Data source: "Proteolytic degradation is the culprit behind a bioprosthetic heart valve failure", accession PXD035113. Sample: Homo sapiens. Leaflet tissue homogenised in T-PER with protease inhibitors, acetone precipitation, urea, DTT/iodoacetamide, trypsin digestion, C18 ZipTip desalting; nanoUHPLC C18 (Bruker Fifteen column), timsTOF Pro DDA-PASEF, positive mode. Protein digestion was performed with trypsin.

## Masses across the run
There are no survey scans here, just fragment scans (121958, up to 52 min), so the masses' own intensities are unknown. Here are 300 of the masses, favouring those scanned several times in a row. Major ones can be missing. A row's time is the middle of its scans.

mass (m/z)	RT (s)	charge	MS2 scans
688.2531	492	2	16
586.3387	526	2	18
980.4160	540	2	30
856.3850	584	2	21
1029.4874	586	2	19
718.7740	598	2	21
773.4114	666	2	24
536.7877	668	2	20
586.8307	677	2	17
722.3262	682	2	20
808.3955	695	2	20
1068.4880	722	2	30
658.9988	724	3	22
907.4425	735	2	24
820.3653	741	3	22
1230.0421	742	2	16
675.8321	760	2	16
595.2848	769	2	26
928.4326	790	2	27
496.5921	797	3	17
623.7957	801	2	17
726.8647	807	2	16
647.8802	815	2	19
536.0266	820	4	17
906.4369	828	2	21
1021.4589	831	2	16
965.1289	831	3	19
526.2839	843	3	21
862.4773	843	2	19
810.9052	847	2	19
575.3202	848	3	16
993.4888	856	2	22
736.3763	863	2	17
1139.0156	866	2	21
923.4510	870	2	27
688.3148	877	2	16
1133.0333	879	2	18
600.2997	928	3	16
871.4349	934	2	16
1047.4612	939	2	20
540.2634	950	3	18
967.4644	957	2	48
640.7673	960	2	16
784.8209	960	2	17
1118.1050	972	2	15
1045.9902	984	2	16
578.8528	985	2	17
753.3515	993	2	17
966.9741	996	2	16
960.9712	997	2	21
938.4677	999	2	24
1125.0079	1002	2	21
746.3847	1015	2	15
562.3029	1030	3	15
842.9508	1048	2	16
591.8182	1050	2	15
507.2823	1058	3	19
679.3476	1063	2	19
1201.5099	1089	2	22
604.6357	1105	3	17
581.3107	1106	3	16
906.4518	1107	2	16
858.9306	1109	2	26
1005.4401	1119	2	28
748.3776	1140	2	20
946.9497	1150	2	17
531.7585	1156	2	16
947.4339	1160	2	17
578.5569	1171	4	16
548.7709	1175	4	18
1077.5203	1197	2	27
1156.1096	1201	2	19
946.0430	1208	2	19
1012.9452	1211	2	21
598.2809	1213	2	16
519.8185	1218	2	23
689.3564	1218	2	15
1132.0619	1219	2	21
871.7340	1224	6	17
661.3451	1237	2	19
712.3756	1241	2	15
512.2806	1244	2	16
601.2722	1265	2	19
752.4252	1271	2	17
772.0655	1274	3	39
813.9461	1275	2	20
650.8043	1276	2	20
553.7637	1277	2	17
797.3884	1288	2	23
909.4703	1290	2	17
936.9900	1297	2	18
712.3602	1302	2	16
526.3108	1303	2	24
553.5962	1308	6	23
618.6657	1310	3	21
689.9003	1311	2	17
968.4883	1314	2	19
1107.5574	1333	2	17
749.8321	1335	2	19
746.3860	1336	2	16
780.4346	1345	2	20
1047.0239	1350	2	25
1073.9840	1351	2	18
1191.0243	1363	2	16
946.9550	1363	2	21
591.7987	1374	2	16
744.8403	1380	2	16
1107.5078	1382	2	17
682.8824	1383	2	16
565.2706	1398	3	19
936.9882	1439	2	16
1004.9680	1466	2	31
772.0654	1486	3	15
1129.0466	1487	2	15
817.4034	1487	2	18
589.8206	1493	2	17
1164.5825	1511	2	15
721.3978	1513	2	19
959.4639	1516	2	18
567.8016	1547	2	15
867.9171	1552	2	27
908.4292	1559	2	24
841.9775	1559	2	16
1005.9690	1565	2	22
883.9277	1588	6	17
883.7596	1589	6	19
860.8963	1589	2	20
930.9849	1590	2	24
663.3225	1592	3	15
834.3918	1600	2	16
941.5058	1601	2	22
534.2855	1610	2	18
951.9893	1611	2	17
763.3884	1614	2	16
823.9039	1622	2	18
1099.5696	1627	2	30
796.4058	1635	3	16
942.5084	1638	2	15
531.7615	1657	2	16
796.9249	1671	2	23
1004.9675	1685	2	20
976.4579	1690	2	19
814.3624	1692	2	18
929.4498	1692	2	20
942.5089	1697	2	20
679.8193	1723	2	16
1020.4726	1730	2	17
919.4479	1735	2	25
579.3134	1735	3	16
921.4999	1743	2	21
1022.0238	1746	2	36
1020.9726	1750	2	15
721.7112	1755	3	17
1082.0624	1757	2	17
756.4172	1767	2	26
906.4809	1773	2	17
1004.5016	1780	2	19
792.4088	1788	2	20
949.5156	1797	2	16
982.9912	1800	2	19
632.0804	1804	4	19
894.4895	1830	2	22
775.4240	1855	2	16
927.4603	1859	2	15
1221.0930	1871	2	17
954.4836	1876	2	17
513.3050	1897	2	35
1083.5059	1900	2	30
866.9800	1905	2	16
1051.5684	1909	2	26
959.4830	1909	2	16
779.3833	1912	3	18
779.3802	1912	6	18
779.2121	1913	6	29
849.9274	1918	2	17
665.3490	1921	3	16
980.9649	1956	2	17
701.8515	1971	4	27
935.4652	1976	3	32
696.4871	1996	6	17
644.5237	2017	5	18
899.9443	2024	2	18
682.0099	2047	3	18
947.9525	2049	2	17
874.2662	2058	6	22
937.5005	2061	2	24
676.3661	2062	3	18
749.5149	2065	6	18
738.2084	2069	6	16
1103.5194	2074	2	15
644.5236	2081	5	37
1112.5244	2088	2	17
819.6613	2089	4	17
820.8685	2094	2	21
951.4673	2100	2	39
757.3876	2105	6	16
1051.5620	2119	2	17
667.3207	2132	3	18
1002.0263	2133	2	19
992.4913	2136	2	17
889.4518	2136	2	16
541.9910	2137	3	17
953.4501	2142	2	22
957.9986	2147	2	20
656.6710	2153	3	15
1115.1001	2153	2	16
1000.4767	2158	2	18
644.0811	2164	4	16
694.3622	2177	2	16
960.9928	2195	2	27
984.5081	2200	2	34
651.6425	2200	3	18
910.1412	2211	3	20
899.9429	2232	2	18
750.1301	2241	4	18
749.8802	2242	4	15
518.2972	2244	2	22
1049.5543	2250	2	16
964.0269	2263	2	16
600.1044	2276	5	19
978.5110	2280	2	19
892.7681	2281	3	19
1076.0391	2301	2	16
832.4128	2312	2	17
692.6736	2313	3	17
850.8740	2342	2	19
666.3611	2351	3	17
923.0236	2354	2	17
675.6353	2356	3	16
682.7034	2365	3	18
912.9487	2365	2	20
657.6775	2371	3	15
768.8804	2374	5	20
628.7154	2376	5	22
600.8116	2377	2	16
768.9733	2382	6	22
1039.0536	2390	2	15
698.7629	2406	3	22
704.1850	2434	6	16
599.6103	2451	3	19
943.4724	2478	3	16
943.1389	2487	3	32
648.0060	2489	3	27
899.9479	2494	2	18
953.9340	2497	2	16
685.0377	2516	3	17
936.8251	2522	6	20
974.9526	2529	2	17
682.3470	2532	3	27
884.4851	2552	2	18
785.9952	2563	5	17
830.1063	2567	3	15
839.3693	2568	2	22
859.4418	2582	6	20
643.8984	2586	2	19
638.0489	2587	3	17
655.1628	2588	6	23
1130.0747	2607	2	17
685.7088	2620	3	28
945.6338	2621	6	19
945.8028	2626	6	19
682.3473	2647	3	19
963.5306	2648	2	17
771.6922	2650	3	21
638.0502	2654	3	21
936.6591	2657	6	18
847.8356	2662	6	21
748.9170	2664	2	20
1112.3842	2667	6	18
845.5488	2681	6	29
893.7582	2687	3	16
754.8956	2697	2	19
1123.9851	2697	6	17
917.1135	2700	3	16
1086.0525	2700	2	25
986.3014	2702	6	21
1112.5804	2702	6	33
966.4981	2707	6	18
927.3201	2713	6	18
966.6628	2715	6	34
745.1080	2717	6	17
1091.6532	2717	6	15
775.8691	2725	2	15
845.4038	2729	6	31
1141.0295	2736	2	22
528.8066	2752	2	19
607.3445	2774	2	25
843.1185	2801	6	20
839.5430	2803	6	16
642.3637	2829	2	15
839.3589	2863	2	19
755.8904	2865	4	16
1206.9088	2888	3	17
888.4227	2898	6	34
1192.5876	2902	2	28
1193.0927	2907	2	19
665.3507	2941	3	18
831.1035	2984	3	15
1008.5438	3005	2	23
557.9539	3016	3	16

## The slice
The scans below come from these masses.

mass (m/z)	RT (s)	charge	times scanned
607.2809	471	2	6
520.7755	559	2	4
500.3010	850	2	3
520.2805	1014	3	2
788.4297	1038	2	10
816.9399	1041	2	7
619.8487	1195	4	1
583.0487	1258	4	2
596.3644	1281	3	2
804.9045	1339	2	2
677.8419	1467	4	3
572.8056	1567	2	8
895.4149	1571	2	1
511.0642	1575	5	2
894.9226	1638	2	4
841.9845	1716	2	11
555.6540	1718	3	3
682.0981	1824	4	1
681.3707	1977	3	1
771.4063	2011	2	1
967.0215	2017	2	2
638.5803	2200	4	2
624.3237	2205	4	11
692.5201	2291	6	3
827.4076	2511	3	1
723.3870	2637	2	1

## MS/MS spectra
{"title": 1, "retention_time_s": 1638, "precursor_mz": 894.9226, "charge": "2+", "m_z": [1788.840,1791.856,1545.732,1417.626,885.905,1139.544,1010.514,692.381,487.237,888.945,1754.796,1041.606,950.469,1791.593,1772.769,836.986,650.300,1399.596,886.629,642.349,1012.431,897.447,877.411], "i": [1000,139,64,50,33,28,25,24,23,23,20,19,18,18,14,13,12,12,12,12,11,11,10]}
First choice: GWKDYENGFGNFVQK, 90%
Annotation: precursor at 1788.84, y13 at 1545.73, y12 at 1417.63, precursor-H2O++ at 885.91, y10 at 1139.54, y9 at 1010.51, y6 at 692.38, b4 at 487.24, b5 at 650.30

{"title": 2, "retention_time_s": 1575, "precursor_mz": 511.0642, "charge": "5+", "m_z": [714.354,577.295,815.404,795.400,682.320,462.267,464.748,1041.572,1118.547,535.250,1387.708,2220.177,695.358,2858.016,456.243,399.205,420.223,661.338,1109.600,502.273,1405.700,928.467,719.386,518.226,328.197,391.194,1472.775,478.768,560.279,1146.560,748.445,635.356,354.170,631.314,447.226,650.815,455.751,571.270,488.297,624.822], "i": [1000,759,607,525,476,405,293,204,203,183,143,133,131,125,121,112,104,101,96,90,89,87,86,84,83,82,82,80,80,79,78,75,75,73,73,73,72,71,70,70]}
First choice: KMLEEIMK(+57.02)YEASILTHDSSIR, 20%; KMLEEIMKYE(+57.02)ASILTHDSSIR, 10%; KMLEEIM(+57.02)KYEASILTHDSSIR, 5%
The site of the modification is ambiguous.
Annotation (best match): y6 at 714.35, y5 at 577.30, y7 at 815.40, y4 at 462.27, y8++ at 464.75, y9 at 1041.57, y7-H2O++ at 399.21, b4 at 502.27, b11-H2O at 1405.70, b5 at 631.31

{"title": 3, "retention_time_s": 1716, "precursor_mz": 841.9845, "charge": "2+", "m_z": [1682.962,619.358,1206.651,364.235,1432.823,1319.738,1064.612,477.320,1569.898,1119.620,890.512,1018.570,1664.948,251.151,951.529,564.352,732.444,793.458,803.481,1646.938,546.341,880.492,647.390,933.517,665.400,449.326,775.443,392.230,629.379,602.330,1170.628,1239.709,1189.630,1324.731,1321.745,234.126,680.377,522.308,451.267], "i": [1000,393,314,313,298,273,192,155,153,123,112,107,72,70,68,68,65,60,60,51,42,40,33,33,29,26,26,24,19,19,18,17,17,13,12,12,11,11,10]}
First choice: IHLISTQSAIPYALR, 99%
Annotation: precursor at 1682.96, y5 at 619.36, y11 at 1206.65, b3 at 364.24, y13 at 1432.82, y12 at 1319.74, b10 at 1064.61, b4 at 477.32, y10 at 1119.62, y8 at 890.51, y9 at 1018.57, b2 at 251.15, b9 at 951.53, b5 at 564.35, y6 at 732.44, b7 at 793.46, y7 at 803.48, b5-H2O at 546.34, b8 at 880.49, b6-H2O at 647.39, b9-H2O at 933.52, b6 at 665.40, a4 at 449.33, b7-H2O at 775.44, y5-NH3 at 602.33, y11-NH3 at 1189.63, b12 at 1324.73, y4 at 522.31, int HLIS at 451.27

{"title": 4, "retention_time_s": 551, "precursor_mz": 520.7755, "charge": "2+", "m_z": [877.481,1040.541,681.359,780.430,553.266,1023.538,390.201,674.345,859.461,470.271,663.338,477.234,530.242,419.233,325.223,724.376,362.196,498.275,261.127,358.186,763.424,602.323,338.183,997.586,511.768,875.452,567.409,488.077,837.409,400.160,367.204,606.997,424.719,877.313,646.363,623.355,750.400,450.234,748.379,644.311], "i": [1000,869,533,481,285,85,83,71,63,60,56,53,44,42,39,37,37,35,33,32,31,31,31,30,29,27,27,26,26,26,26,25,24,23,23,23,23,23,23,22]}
First choice: YPVKYGEGK, 99%
Annotation: y8 at 877.48, precursor at 1040.54, y6 at 681.36, y7 at 780.43, y5 at 553.27, y4 at 390.20, y8-H2O at 859.46, b4-H2O at 470.27, int PVK at 325.22, b2 at 261.13, precursor-H2O++ at 511.77, b7 at 837.41

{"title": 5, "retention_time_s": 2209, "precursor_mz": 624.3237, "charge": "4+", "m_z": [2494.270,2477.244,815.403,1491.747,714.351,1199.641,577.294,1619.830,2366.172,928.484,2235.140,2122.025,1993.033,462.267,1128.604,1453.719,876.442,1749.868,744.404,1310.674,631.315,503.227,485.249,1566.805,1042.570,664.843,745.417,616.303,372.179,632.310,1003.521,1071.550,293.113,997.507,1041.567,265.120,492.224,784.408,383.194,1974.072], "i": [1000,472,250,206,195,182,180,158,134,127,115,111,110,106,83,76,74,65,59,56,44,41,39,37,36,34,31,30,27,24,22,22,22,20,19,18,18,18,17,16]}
First choice: KMLEEIMKYEASILTHDSSIR, 99%
Annotation: precursor at 2494.27, y7 at 815.40, y13 at 1491.75, y6 at 714.35, y11 at 1199.64, y5 at 577.29, y14 at 1619.83, y20 at 2366.17, y8 at 928.48, y19 at 2235.14, y18 at 2122.03, y17 at 1993.03, y4 at 462.27, y10 at 1128.60, b12 at 1453.72, b6 at 744.40, y12-H2O at 1310.67, b5 at 631.32, b12+++ at 485.25, b13 at 1566.81, y12++ at 664.84, int LEE at 372.18, b8 at 1003.52, int YE at 293.11, y9 at 1041.57, int YE-CO at 265.12

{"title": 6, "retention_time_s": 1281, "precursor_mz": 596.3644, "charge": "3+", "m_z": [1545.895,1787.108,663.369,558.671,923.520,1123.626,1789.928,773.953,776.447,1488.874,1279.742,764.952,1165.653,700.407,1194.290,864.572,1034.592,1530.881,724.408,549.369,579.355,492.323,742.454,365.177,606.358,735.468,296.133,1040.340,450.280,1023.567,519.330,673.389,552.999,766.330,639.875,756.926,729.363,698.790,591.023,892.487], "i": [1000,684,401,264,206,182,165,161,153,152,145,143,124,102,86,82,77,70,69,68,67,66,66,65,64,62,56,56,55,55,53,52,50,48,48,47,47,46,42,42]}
First choice: LKGPLLNKFLTTAKDK, 90%
Annotation: y14 at 1545.90, y6 at 663.37, y15+++ at 558.67, y8 at 923.52, y7 at 776.45, y13 at 1488.87, y10 at 1165.65, b8 at 864.57, y9-NH3 at 1034.59, b5-NH3 at 492.32, y11++ at 639.88

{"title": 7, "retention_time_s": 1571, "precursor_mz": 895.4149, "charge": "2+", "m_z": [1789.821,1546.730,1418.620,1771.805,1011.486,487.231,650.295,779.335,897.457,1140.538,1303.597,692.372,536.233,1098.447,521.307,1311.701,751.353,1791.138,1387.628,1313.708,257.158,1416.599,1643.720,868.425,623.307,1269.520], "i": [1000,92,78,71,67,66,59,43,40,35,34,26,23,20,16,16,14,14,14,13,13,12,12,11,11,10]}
First choice: GWKDYEN(+0.98)GFGNFVQK, 45%
Annotation: precursor at 1789.82, y13 at 1546.73, y12 at 1418.62, y9 at 1011.49, b4 at 487.23, b5 at 650.30, b6 at 779.34, y10 at 1140.54, y11 at 1303.60, y6 at 692.37, int KDYE at 536.23, b9 at 1098.45, y4 at 521.31, b12 at 1416.60, b14 at 1643.72, b11 at 1269.52

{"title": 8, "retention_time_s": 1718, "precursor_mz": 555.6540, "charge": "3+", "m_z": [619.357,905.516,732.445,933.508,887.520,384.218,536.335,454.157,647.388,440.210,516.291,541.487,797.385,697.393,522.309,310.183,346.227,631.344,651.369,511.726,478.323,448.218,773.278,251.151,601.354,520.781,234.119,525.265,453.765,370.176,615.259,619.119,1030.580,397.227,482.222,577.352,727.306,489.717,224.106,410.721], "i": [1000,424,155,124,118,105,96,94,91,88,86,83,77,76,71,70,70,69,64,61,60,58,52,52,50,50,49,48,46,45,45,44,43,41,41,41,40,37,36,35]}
First choice: IHLISTQS(-18.01)AIPYALR, 15%; IHLIST(-18.01)QSAIPYALR, 10%; IHLIS(-18.01)TQSAIPYALR, 10%
The site of the modification is ambiguous.
Annotation (best match): y5 at 619.36, y6 at 732.45, b9 at 933.51, b6-H2O at 647.39, y4 at 522.31, y5++ at 310.18, b3-H2O at 346.23, y12++ at 651.37, b2 at 251.15, int TQS(-18.01)A at 370.18, b7++ at 397.23

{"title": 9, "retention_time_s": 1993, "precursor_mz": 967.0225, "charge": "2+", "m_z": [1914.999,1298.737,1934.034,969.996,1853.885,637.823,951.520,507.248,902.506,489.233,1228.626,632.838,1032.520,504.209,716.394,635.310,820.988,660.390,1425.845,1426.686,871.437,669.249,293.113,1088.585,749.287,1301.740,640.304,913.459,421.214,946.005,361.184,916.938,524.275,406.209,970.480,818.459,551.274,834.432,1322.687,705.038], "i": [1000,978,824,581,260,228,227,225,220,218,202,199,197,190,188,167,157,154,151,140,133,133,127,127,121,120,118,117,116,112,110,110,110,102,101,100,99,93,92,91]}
First choice: YELTQPLSVSVALGQTAR, 80%
Annotation: y13 at 1298.74, b4 at 507.25, y9 at 902.51, b4-H2O at 489.23, y7 at 716.39, b5 at 635.31, b2 at 293.11, y11 at 1088.59

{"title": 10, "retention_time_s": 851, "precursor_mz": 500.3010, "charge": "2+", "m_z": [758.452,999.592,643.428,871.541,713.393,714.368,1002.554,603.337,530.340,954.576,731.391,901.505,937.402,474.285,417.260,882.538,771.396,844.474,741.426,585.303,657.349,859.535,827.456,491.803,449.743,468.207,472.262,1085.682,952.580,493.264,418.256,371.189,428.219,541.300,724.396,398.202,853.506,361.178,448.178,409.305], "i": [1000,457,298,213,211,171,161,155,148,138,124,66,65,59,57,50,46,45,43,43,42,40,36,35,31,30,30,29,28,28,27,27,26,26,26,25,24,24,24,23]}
First choice: none found

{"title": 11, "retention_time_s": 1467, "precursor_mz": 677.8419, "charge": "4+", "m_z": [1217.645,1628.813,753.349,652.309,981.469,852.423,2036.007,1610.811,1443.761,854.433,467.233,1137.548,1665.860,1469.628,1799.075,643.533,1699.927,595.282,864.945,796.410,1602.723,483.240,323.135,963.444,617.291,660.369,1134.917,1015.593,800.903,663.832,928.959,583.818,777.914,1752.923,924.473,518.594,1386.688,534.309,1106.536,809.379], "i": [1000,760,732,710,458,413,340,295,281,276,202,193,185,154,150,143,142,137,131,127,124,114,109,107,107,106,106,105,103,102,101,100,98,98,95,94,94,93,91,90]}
First choice: HRQGPVNLLSDPEQGVEVTGQYER, 90%
Annotation: b11 at 1217.65, b15 at 1628.81, y6 at 753.35, y5 at 652.31, y8 at 981.47, y7 at 852.42, b15-H2O at 1610.81, b13 at 1443.76, y3 at 467.23, y10 at 1137.55, y4 at 595.28, y8-H2O at 963.44, b9 at 1015.59, b17++ at 928.96, y20-H2O++ at 1106.54

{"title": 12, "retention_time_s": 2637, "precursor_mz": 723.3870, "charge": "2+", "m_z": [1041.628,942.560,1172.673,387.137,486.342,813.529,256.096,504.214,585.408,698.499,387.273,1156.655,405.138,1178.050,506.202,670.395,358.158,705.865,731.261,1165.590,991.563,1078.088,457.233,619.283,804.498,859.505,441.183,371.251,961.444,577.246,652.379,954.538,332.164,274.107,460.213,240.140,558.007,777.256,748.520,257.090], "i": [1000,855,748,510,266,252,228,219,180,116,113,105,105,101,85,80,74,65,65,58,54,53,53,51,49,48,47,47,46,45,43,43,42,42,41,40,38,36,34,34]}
First choice: (+57.02)-DTMVEDLVVLVR, 45%; D(+57.02)TMVEDLVVLVR, 25%
The site of the modification is ambiguous.
Annotation (best match): y9 at 1041.63, y8 at 942.56, y10 at 1172.67, b3-H2O at 387.14, y4 at 486.34, y7 at 813.53, b2-H2O at 256.10, b4 at 504.21, y5 at 585.41, y6 at 698.50, y3 at 387.27, b3 at 405.14, int VEDL at 457.23, int TMV at 332.16, b2 at 274.11

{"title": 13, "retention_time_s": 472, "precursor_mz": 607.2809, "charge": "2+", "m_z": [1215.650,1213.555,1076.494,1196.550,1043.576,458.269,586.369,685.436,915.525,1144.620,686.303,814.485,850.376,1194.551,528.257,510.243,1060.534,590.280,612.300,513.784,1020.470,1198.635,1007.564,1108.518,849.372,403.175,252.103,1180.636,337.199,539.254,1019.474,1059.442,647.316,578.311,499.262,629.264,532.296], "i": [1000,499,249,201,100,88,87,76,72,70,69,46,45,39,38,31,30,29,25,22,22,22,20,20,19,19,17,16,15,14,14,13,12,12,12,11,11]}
First choice: HGGLYHENMR, 90%
Annotation: precursor at 1213.56, y9 at 1076.49, y5 at 686.30, b5 at 528.26, y8++ at 510.24, y6 at 849.37, y3-NH3 at 403.18, y8 at 1019.47

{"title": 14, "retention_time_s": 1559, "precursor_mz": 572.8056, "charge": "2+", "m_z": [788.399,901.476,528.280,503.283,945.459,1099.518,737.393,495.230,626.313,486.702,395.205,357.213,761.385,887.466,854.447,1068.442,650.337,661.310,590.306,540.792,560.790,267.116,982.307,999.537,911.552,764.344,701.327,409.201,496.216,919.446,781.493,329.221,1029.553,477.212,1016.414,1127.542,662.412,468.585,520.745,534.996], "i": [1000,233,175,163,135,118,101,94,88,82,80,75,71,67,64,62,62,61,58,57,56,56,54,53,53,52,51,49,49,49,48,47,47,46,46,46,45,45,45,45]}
First choice: N(+0.98)KIPYSFFK, 35%
Annotation: y6 at 788.40, y7 at 901.48, y4 at 528.28, b3 at 357.21, a3 at 329.22

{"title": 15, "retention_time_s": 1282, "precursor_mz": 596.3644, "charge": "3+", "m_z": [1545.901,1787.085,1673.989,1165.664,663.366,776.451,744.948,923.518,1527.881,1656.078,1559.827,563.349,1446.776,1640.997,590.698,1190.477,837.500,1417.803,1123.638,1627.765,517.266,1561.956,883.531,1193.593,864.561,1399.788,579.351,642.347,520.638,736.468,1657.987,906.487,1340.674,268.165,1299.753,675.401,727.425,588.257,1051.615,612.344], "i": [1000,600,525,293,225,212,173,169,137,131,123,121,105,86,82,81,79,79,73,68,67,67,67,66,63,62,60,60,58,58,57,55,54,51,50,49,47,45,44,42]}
The same precursor as scan 6 and at about the same time. Shared peaks include scan 6's b8, y6, y7, y8, y10 and y14.
First choice: LKGPLLNKFLTTAKDK, 99%
Annotation: y14 at 1545.90, precursor at 1787.09, y15 at 1673.99, y10 at 1165.66, y6 at 663.37, y7 at 776.45, y13++ at 744.95, y8 at 923.52, y14-H2O at 1527.88, y15++ at 837.50, b8 at 864.56, b7 at 736.47, y8-NH3 at 906.49, int GPL at 268.17, y9 at 1051.62

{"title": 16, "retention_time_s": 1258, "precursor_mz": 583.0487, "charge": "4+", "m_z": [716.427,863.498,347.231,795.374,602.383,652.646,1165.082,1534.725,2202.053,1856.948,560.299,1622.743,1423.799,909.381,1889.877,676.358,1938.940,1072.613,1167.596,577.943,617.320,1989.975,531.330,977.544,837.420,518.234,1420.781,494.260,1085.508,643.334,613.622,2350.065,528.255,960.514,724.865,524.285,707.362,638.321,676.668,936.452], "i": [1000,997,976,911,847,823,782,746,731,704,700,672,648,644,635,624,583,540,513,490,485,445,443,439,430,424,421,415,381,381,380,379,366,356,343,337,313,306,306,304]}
First choice: HGGLYHEN(+0.98)MRRPYFPVAVGK, 35%
Annotation: b16+++ at 652.65, precursor++ at 1165.08, b8 at 909.38, y9 at 977.54, y12 at 1420.78, b5 at 528.26, y9-NH3 at 960.51

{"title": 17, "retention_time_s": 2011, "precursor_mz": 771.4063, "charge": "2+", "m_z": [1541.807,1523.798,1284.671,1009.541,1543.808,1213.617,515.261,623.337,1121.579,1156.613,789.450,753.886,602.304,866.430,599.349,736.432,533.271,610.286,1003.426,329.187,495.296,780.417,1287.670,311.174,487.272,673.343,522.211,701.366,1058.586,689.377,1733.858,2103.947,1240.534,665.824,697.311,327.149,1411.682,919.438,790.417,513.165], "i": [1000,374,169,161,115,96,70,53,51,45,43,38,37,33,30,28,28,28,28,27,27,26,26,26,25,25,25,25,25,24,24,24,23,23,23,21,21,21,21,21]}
First choice: EKAGFSWIEVTFK, 99%
Annotation: precursor at 1541.81, y11 at 1284.67, y8 at 1009.54, y10 at 1213.62, b5-H2O at 515.26, y5 at 623.34, y9 at 1156.61, b6-H2O at 602.30, y6 at 736.43, b5 at 533.27, b3 at 329.19, b3-H2O at 311.17

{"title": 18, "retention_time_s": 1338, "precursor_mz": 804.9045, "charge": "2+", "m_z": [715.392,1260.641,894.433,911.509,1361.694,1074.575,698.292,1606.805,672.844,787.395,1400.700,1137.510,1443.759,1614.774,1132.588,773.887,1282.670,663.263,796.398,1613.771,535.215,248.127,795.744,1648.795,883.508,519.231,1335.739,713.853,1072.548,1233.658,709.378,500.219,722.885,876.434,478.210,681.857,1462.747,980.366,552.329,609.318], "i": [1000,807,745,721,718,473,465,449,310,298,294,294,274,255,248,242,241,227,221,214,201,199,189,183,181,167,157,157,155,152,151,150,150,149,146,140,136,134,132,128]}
First choice: RPALNYPVYGETTQ, 99%
Annotation: b6 at 715.39, b11 at 1260.64, y8 at 894.43, b8 at 911.51, b12 at 1361.69, b9 at 1074.58, y6 at 698.29, b12-NH3++ at 672.84, precursor-NH3++ at 796.40, y2 at 248.13, y4 at 478.21, b13 at 1462.75, b5 at 552.33

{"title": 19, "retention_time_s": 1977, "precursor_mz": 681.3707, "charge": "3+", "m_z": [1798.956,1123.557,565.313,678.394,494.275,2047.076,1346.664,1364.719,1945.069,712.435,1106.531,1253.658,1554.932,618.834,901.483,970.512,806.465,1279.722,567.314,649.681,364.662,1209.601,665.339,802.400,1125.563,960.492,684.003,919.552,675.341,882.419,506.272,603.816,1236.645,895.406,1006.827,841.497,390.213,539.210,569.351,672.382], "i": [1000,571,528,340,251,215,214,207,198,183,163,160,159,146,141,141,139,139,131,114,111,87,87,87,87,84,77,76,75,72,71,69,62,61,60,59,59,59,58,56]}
First choice: LQAFRQDTYLQIAAFTR, 90%
Annotation: b9 at 1123.56, y5 at 565.31, y6 at 678.39, y4 at 494.28, b11-H2O at 1346.66, b11 at 1364.72, b9-NH3 at 1106.53, b10++ at 618.83, y7 at 806.47, b8 at 960.49, y8 at 919.55, b10 at 1236.65

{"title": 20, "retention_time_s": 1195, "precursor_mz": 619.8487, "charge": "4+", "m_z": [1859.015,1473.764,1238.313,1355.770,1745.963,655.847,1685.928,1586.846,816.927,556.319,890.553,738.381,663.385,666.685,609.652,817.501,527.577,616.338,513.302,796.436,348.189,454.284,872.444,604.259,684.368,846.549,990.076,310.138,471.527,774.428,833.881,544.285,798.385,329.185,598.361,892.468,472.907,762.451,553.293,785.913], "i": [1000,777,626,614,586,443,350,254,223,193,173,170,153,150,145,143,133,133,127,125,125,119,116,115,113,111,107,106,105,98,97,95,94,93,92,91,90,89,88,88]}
First choice: KPGQAPVLVIYGKNNRPSGIPDR, 35%
Annotation: y13 at 1473.76, y12++ at 655.85, y15 at 1685.93, y14 at 1586.85, b9 at 890.55

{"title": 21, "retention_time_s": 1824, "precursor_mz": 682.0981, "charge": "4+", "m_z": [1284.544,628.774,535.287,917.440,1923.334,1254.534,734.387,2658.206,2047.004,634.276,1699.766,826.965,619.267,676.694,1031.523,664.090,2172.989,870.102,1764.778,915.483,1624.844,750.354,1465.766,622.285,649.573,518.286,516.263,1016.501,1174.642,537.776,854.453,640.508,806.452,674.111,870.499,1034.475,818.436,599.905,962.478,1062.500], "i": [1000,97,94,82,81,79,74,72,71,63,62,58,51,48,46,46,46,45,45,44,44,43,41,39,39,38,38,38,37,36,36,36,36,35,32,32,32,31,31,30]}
First choice: IIFHENYNAGTYQNDIALIEMKK, 60%
Annotation: y4 at 535.29, b7 at 917.44, y12 at 1465.77, b11-NH3++ at 622.29, y10 at 1174.64

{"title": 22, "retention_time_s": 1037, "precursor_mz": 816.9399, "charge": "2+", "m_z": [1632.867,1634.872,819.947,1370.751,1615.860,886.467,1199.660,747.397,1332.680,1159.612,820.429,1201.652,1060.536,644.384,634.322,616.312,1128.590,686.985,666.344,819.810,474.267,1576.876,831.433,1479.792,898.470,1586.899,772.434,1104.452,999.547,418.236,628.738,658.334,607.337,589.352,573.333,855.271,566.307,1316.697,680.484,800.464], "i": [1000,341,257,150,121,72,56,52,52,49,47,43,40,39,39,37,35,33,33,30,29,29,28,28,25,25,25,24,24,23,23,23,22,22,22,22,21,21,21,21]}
First choice: unknown

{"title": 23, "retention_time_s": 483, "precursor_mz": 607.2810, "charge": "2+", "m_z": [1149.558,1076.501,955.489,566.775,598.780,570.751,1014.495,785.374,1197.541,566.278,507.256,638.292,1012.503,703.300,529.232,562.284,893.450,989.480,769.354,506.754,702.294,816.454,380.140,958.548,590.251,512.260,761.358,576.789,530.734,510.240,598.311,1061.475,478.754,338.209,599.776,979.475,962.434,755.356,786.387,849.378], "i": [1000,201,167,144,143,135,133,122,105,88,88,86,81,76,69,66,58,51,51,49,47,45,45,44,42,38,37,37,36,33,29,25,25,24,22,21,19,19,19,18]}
First choice: HGGLFHENM(+15.99)R, 90%
Annotation: y9 at 1076.50, y5 at 702.29, b5 at 512.26, y8++ at 510.24, y7 at 962.43, y6 at 849.38

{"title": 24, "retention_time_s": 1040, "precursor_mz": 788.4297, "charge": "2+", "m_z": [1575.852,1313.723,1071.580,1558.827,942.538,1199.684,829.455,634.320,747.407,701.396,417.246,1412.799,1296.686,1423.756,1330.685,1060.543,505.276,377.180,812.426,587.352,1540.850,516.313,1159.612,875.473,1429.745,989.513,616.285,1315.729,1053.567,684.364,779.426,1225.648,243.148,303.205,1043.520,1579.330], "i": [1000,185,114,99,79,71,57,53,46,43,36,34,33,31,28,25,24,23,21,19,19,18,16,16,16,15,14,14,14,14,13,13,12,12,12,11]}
First choice: YVNKEIQNAVNGVK, 99%
Annotation: precursor at 1575.85, y12 at 1313.72, y10 at 1071.58, y9 at 942.54, y11 at 1199.68, y8 at 829.46, b5 at 634.32, b6 at 747.41, y7 at 701.40, y4 at 417.25, y13 at 1412.80, y12-NH3 at 1296.69, b12 at 1330.69, b9 at 1060.54, b4 at 505.28, b3 at 377.18, y8-NH3 at 812.43, y6 at 587.35, y5 at 516.31, b10 at 1159.61, b7 at 875.47, b13 at 1429.75, b8 at 989.51, y10-H2O at 1053.57, y7-NH3 at 684.36, precursor-H2O++ at 779.43, y3 at 303.21, b9-NH3 at 1043.52

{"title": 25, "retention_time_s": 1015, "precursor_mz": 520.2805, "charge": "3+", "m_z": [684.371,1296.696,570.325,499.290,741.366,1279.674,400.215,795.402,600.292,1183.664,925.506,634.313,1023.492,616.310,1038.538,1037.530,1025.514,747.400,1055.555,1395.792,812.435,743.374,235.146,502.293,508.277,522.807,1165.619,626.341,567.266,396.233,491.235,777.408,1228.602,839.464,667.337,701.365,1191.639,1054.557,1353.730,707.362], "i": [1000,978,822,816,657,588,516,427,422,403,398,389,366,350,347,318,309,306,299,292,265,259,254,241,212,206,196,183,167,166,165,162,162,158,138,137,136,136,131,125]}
Compared with scan 24, the neutral mass is about 17.03 Da lighter. Recurring here: scan 24's b5 and b6. Moved by the same mass: that scan's y4 to 400.22, y5 to 499.29, y6 to 570.33, y7 to 684.37, y8 to 812.44.
First choice: YVNKEIQNAVN(-17.03)GVK, 70%
Annotation: y7 at 684.37, y12 at 1296.70, y6 at 570.33, y5 at 499.29, y12-NH3 at 1279.67, y4 at 400.22, y8-NH3 at 795.40, y9 at 925.51, b5 at 634.31, b5-H2O at 616.31, y10-NH3 13C at 1038.54, y10-NH3 at 1037.53, b6 at 747.40, y8 at 812.44, a2 at 235.15, y11-NH3 at 1165.62, y7-NH3 at 667.34, y10 at 1054.56

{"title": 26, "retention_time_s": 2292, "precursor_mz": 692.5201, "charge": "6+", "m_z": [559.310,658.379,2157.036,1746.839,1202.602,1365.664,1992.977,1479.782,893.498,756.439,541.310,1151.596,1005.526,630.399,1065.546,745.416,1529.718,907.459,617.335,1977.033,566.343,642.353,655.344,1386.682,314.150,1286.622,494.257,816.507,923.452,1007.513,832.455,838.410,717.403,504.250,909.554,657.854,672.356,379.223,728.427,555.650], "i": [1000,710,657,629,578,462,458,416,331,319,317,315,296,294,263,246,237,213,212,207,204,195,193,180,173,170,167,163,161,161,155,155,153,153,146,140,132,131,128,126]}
First choice: RTLTSVSVFVDHHLAPSFYFVAFYYHGDHPVANSLR, 90%
Annotation: b5 at 559.31, b6 at 658.38, y15 at 1746.84, y11 at 1202.60, y12 at 1365.66, y17 at 1992.98, b13 at 1479.78, y8 at 893.50, y7 at 756.44, b5-H2O at 541.31, a6 at 630.40, y10 at 1065.55, b7 at 745.42, b18-H2O at 1977.03, y6-NH3 at 642.35, y16++ at 923.45, b15++ at 832.46, y14++ at 838.41

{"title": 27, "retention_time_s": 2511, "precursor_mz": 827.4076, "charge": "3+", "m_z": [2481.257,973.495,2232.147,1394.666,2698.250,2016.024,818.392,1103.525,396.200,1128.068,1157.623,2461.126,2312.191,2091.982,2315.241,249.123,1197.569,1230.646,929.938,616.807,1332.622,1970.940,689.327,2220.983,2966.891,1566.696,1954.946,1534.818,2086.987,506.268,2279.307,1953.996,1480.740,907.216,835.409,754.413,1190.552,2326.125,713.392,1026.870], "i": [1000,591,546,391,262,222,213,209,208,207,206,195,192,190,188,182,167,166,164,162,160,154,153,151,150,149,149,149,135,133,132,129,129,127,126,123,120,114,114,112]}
First choice: TFFIIHGWTM(+15.99)SGIFENWLHK, 90%
Annotation: y7 at 973.50, y18 at 2232.15, b12 at 1394.67, b3 at 396.20, b2 at 249.12, y10 at 1230.65, y15++ at 929.94, b10-H2O++ at 616.81, y11++ at 689.33, y16-NH3 at 1954.95

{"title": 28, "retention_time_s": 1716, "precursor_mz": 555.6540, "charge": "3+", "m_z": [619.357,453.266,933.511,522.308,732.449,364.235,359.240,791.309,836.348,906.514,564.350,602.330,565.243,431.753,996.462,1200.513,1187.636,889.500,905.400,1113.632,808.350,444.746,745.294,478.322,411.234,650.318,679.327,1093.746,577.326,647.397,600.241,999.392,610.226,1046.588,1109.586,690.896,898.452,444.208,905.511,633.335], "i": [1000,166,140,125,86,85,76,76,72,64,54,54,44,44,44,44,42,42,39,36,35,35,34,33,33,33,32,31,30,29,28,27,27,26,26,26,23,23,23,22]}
First choice: IHLIST(-18.01)QSAIPYALR, 50%; IHLISTQS(-18.01)AIPYALR, 35%
The site of the modification is ambiguous.
Annotation (best match): y5 at 619.36, b9 at 933.51, y4 at 522.31, y6 at 732.45, b3 at 364.24, y3 at 359.24, b5 at 564.35, y5-NH3 at 602.33, b6 at 647.40, b10 at 1046.59

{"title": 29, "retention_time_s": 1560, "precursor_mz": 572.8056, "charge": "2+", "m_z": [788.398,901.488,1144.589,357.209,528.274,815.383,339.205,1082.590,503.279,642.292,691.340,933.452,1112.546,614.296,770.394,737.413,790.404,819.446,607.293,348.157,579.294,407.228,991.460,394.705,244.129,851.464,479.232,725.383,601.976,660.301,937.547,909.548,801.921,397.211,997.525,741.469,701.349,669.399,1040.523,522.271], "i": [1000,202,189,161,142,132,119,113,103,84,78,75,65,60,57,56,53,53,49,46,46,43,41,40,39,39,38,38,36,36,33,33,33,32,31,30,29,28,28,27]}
First choice: N(+0.98)KIPYSFFK, 95%
Annotation: y6 at 788.40, y7 at 901.49, b3 at 357.21, y4 at 528.27, b3-H2O at 339.21, int PYSFF at 642.29, y5 at 691.34, y6-H2O at 770.39, int PYS at 348.16, y6++ at 394.71, b2 at 244.13

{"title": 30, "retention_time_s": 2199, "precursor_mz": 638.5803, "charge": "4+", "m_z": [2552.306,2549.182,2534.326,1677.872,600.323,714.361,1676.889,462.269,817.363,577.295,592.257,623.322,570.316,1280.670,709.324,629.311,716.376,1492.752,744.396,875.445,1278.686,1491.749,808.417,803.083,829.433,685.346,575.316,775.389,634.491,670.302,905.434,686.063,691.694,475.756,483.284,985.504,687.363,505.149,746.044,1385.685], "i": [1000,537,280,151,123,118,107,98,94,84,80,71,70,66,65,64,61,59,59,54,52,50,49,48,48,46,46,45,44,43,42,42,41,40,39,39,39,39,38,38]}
First choice: none found

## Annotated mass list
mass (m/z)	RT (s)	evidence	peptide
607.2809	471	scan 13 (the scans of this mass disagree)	HGGLYHENMR
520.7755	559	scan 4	YPVKYGEGK
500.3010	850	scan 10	not assigned
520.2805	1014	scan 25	YVNKEIQNAVN(-17.03)GVK (uncertain)
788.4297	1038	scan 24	YVNKEIQNAVNGVK
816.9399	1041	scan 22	not assigned
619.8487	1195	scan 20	KPGQAPVLVIYGKNNRPSGIPDR (only a guess)
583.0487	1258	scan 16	HGGLYHEN(+0.98)MRRPYFPVAVGK (only a guess)
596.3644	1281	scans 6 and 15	LKGPLLNKFLTTAKDK
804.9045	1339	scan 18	RPALNYPVYGETTQ
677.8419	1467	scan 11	HRQGPVNLLSDPEQGVEVTGQYER
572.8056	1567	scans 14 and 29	N(+0.98)KIPYSFFK
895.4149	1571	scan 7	GWKDYEN(+0.98)GFGNFVQK (only a guess)
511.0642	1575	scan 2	KMLEEIMK(+57.02)YEASILTHDSSIR (only a guess)
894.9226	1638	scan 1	GWKDYENGFGNFVQK
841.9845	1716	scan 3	IHLISTQSAIPYALR
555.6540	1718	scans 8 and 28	IHLIST(-18.01)QSAIPYALR (site uncertain)
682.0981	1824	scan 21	IIFHENYNAGTYQNDIALIEMKK (uncertain)
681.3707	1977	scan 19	LQAFRQDTYLQIAAFTR
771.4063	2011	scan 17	EKAGFSWIEVTFK
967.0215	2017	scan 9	YELTQPLSVSVALGQTAR (uncertain)
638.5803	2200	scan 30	not assigned
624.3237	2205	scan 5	KMLEEIMKYEASILTHDSSIR
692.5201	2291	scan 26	RTLTSVSVFVDHHLAPSFYFVAFYYHGDHPVANSLR
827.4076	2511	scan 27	TFFIIHGWTM(+15.99)SGIFENWLHK
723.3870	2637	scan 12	(+57.02)-DTMVEDLVVLVR (only a guess)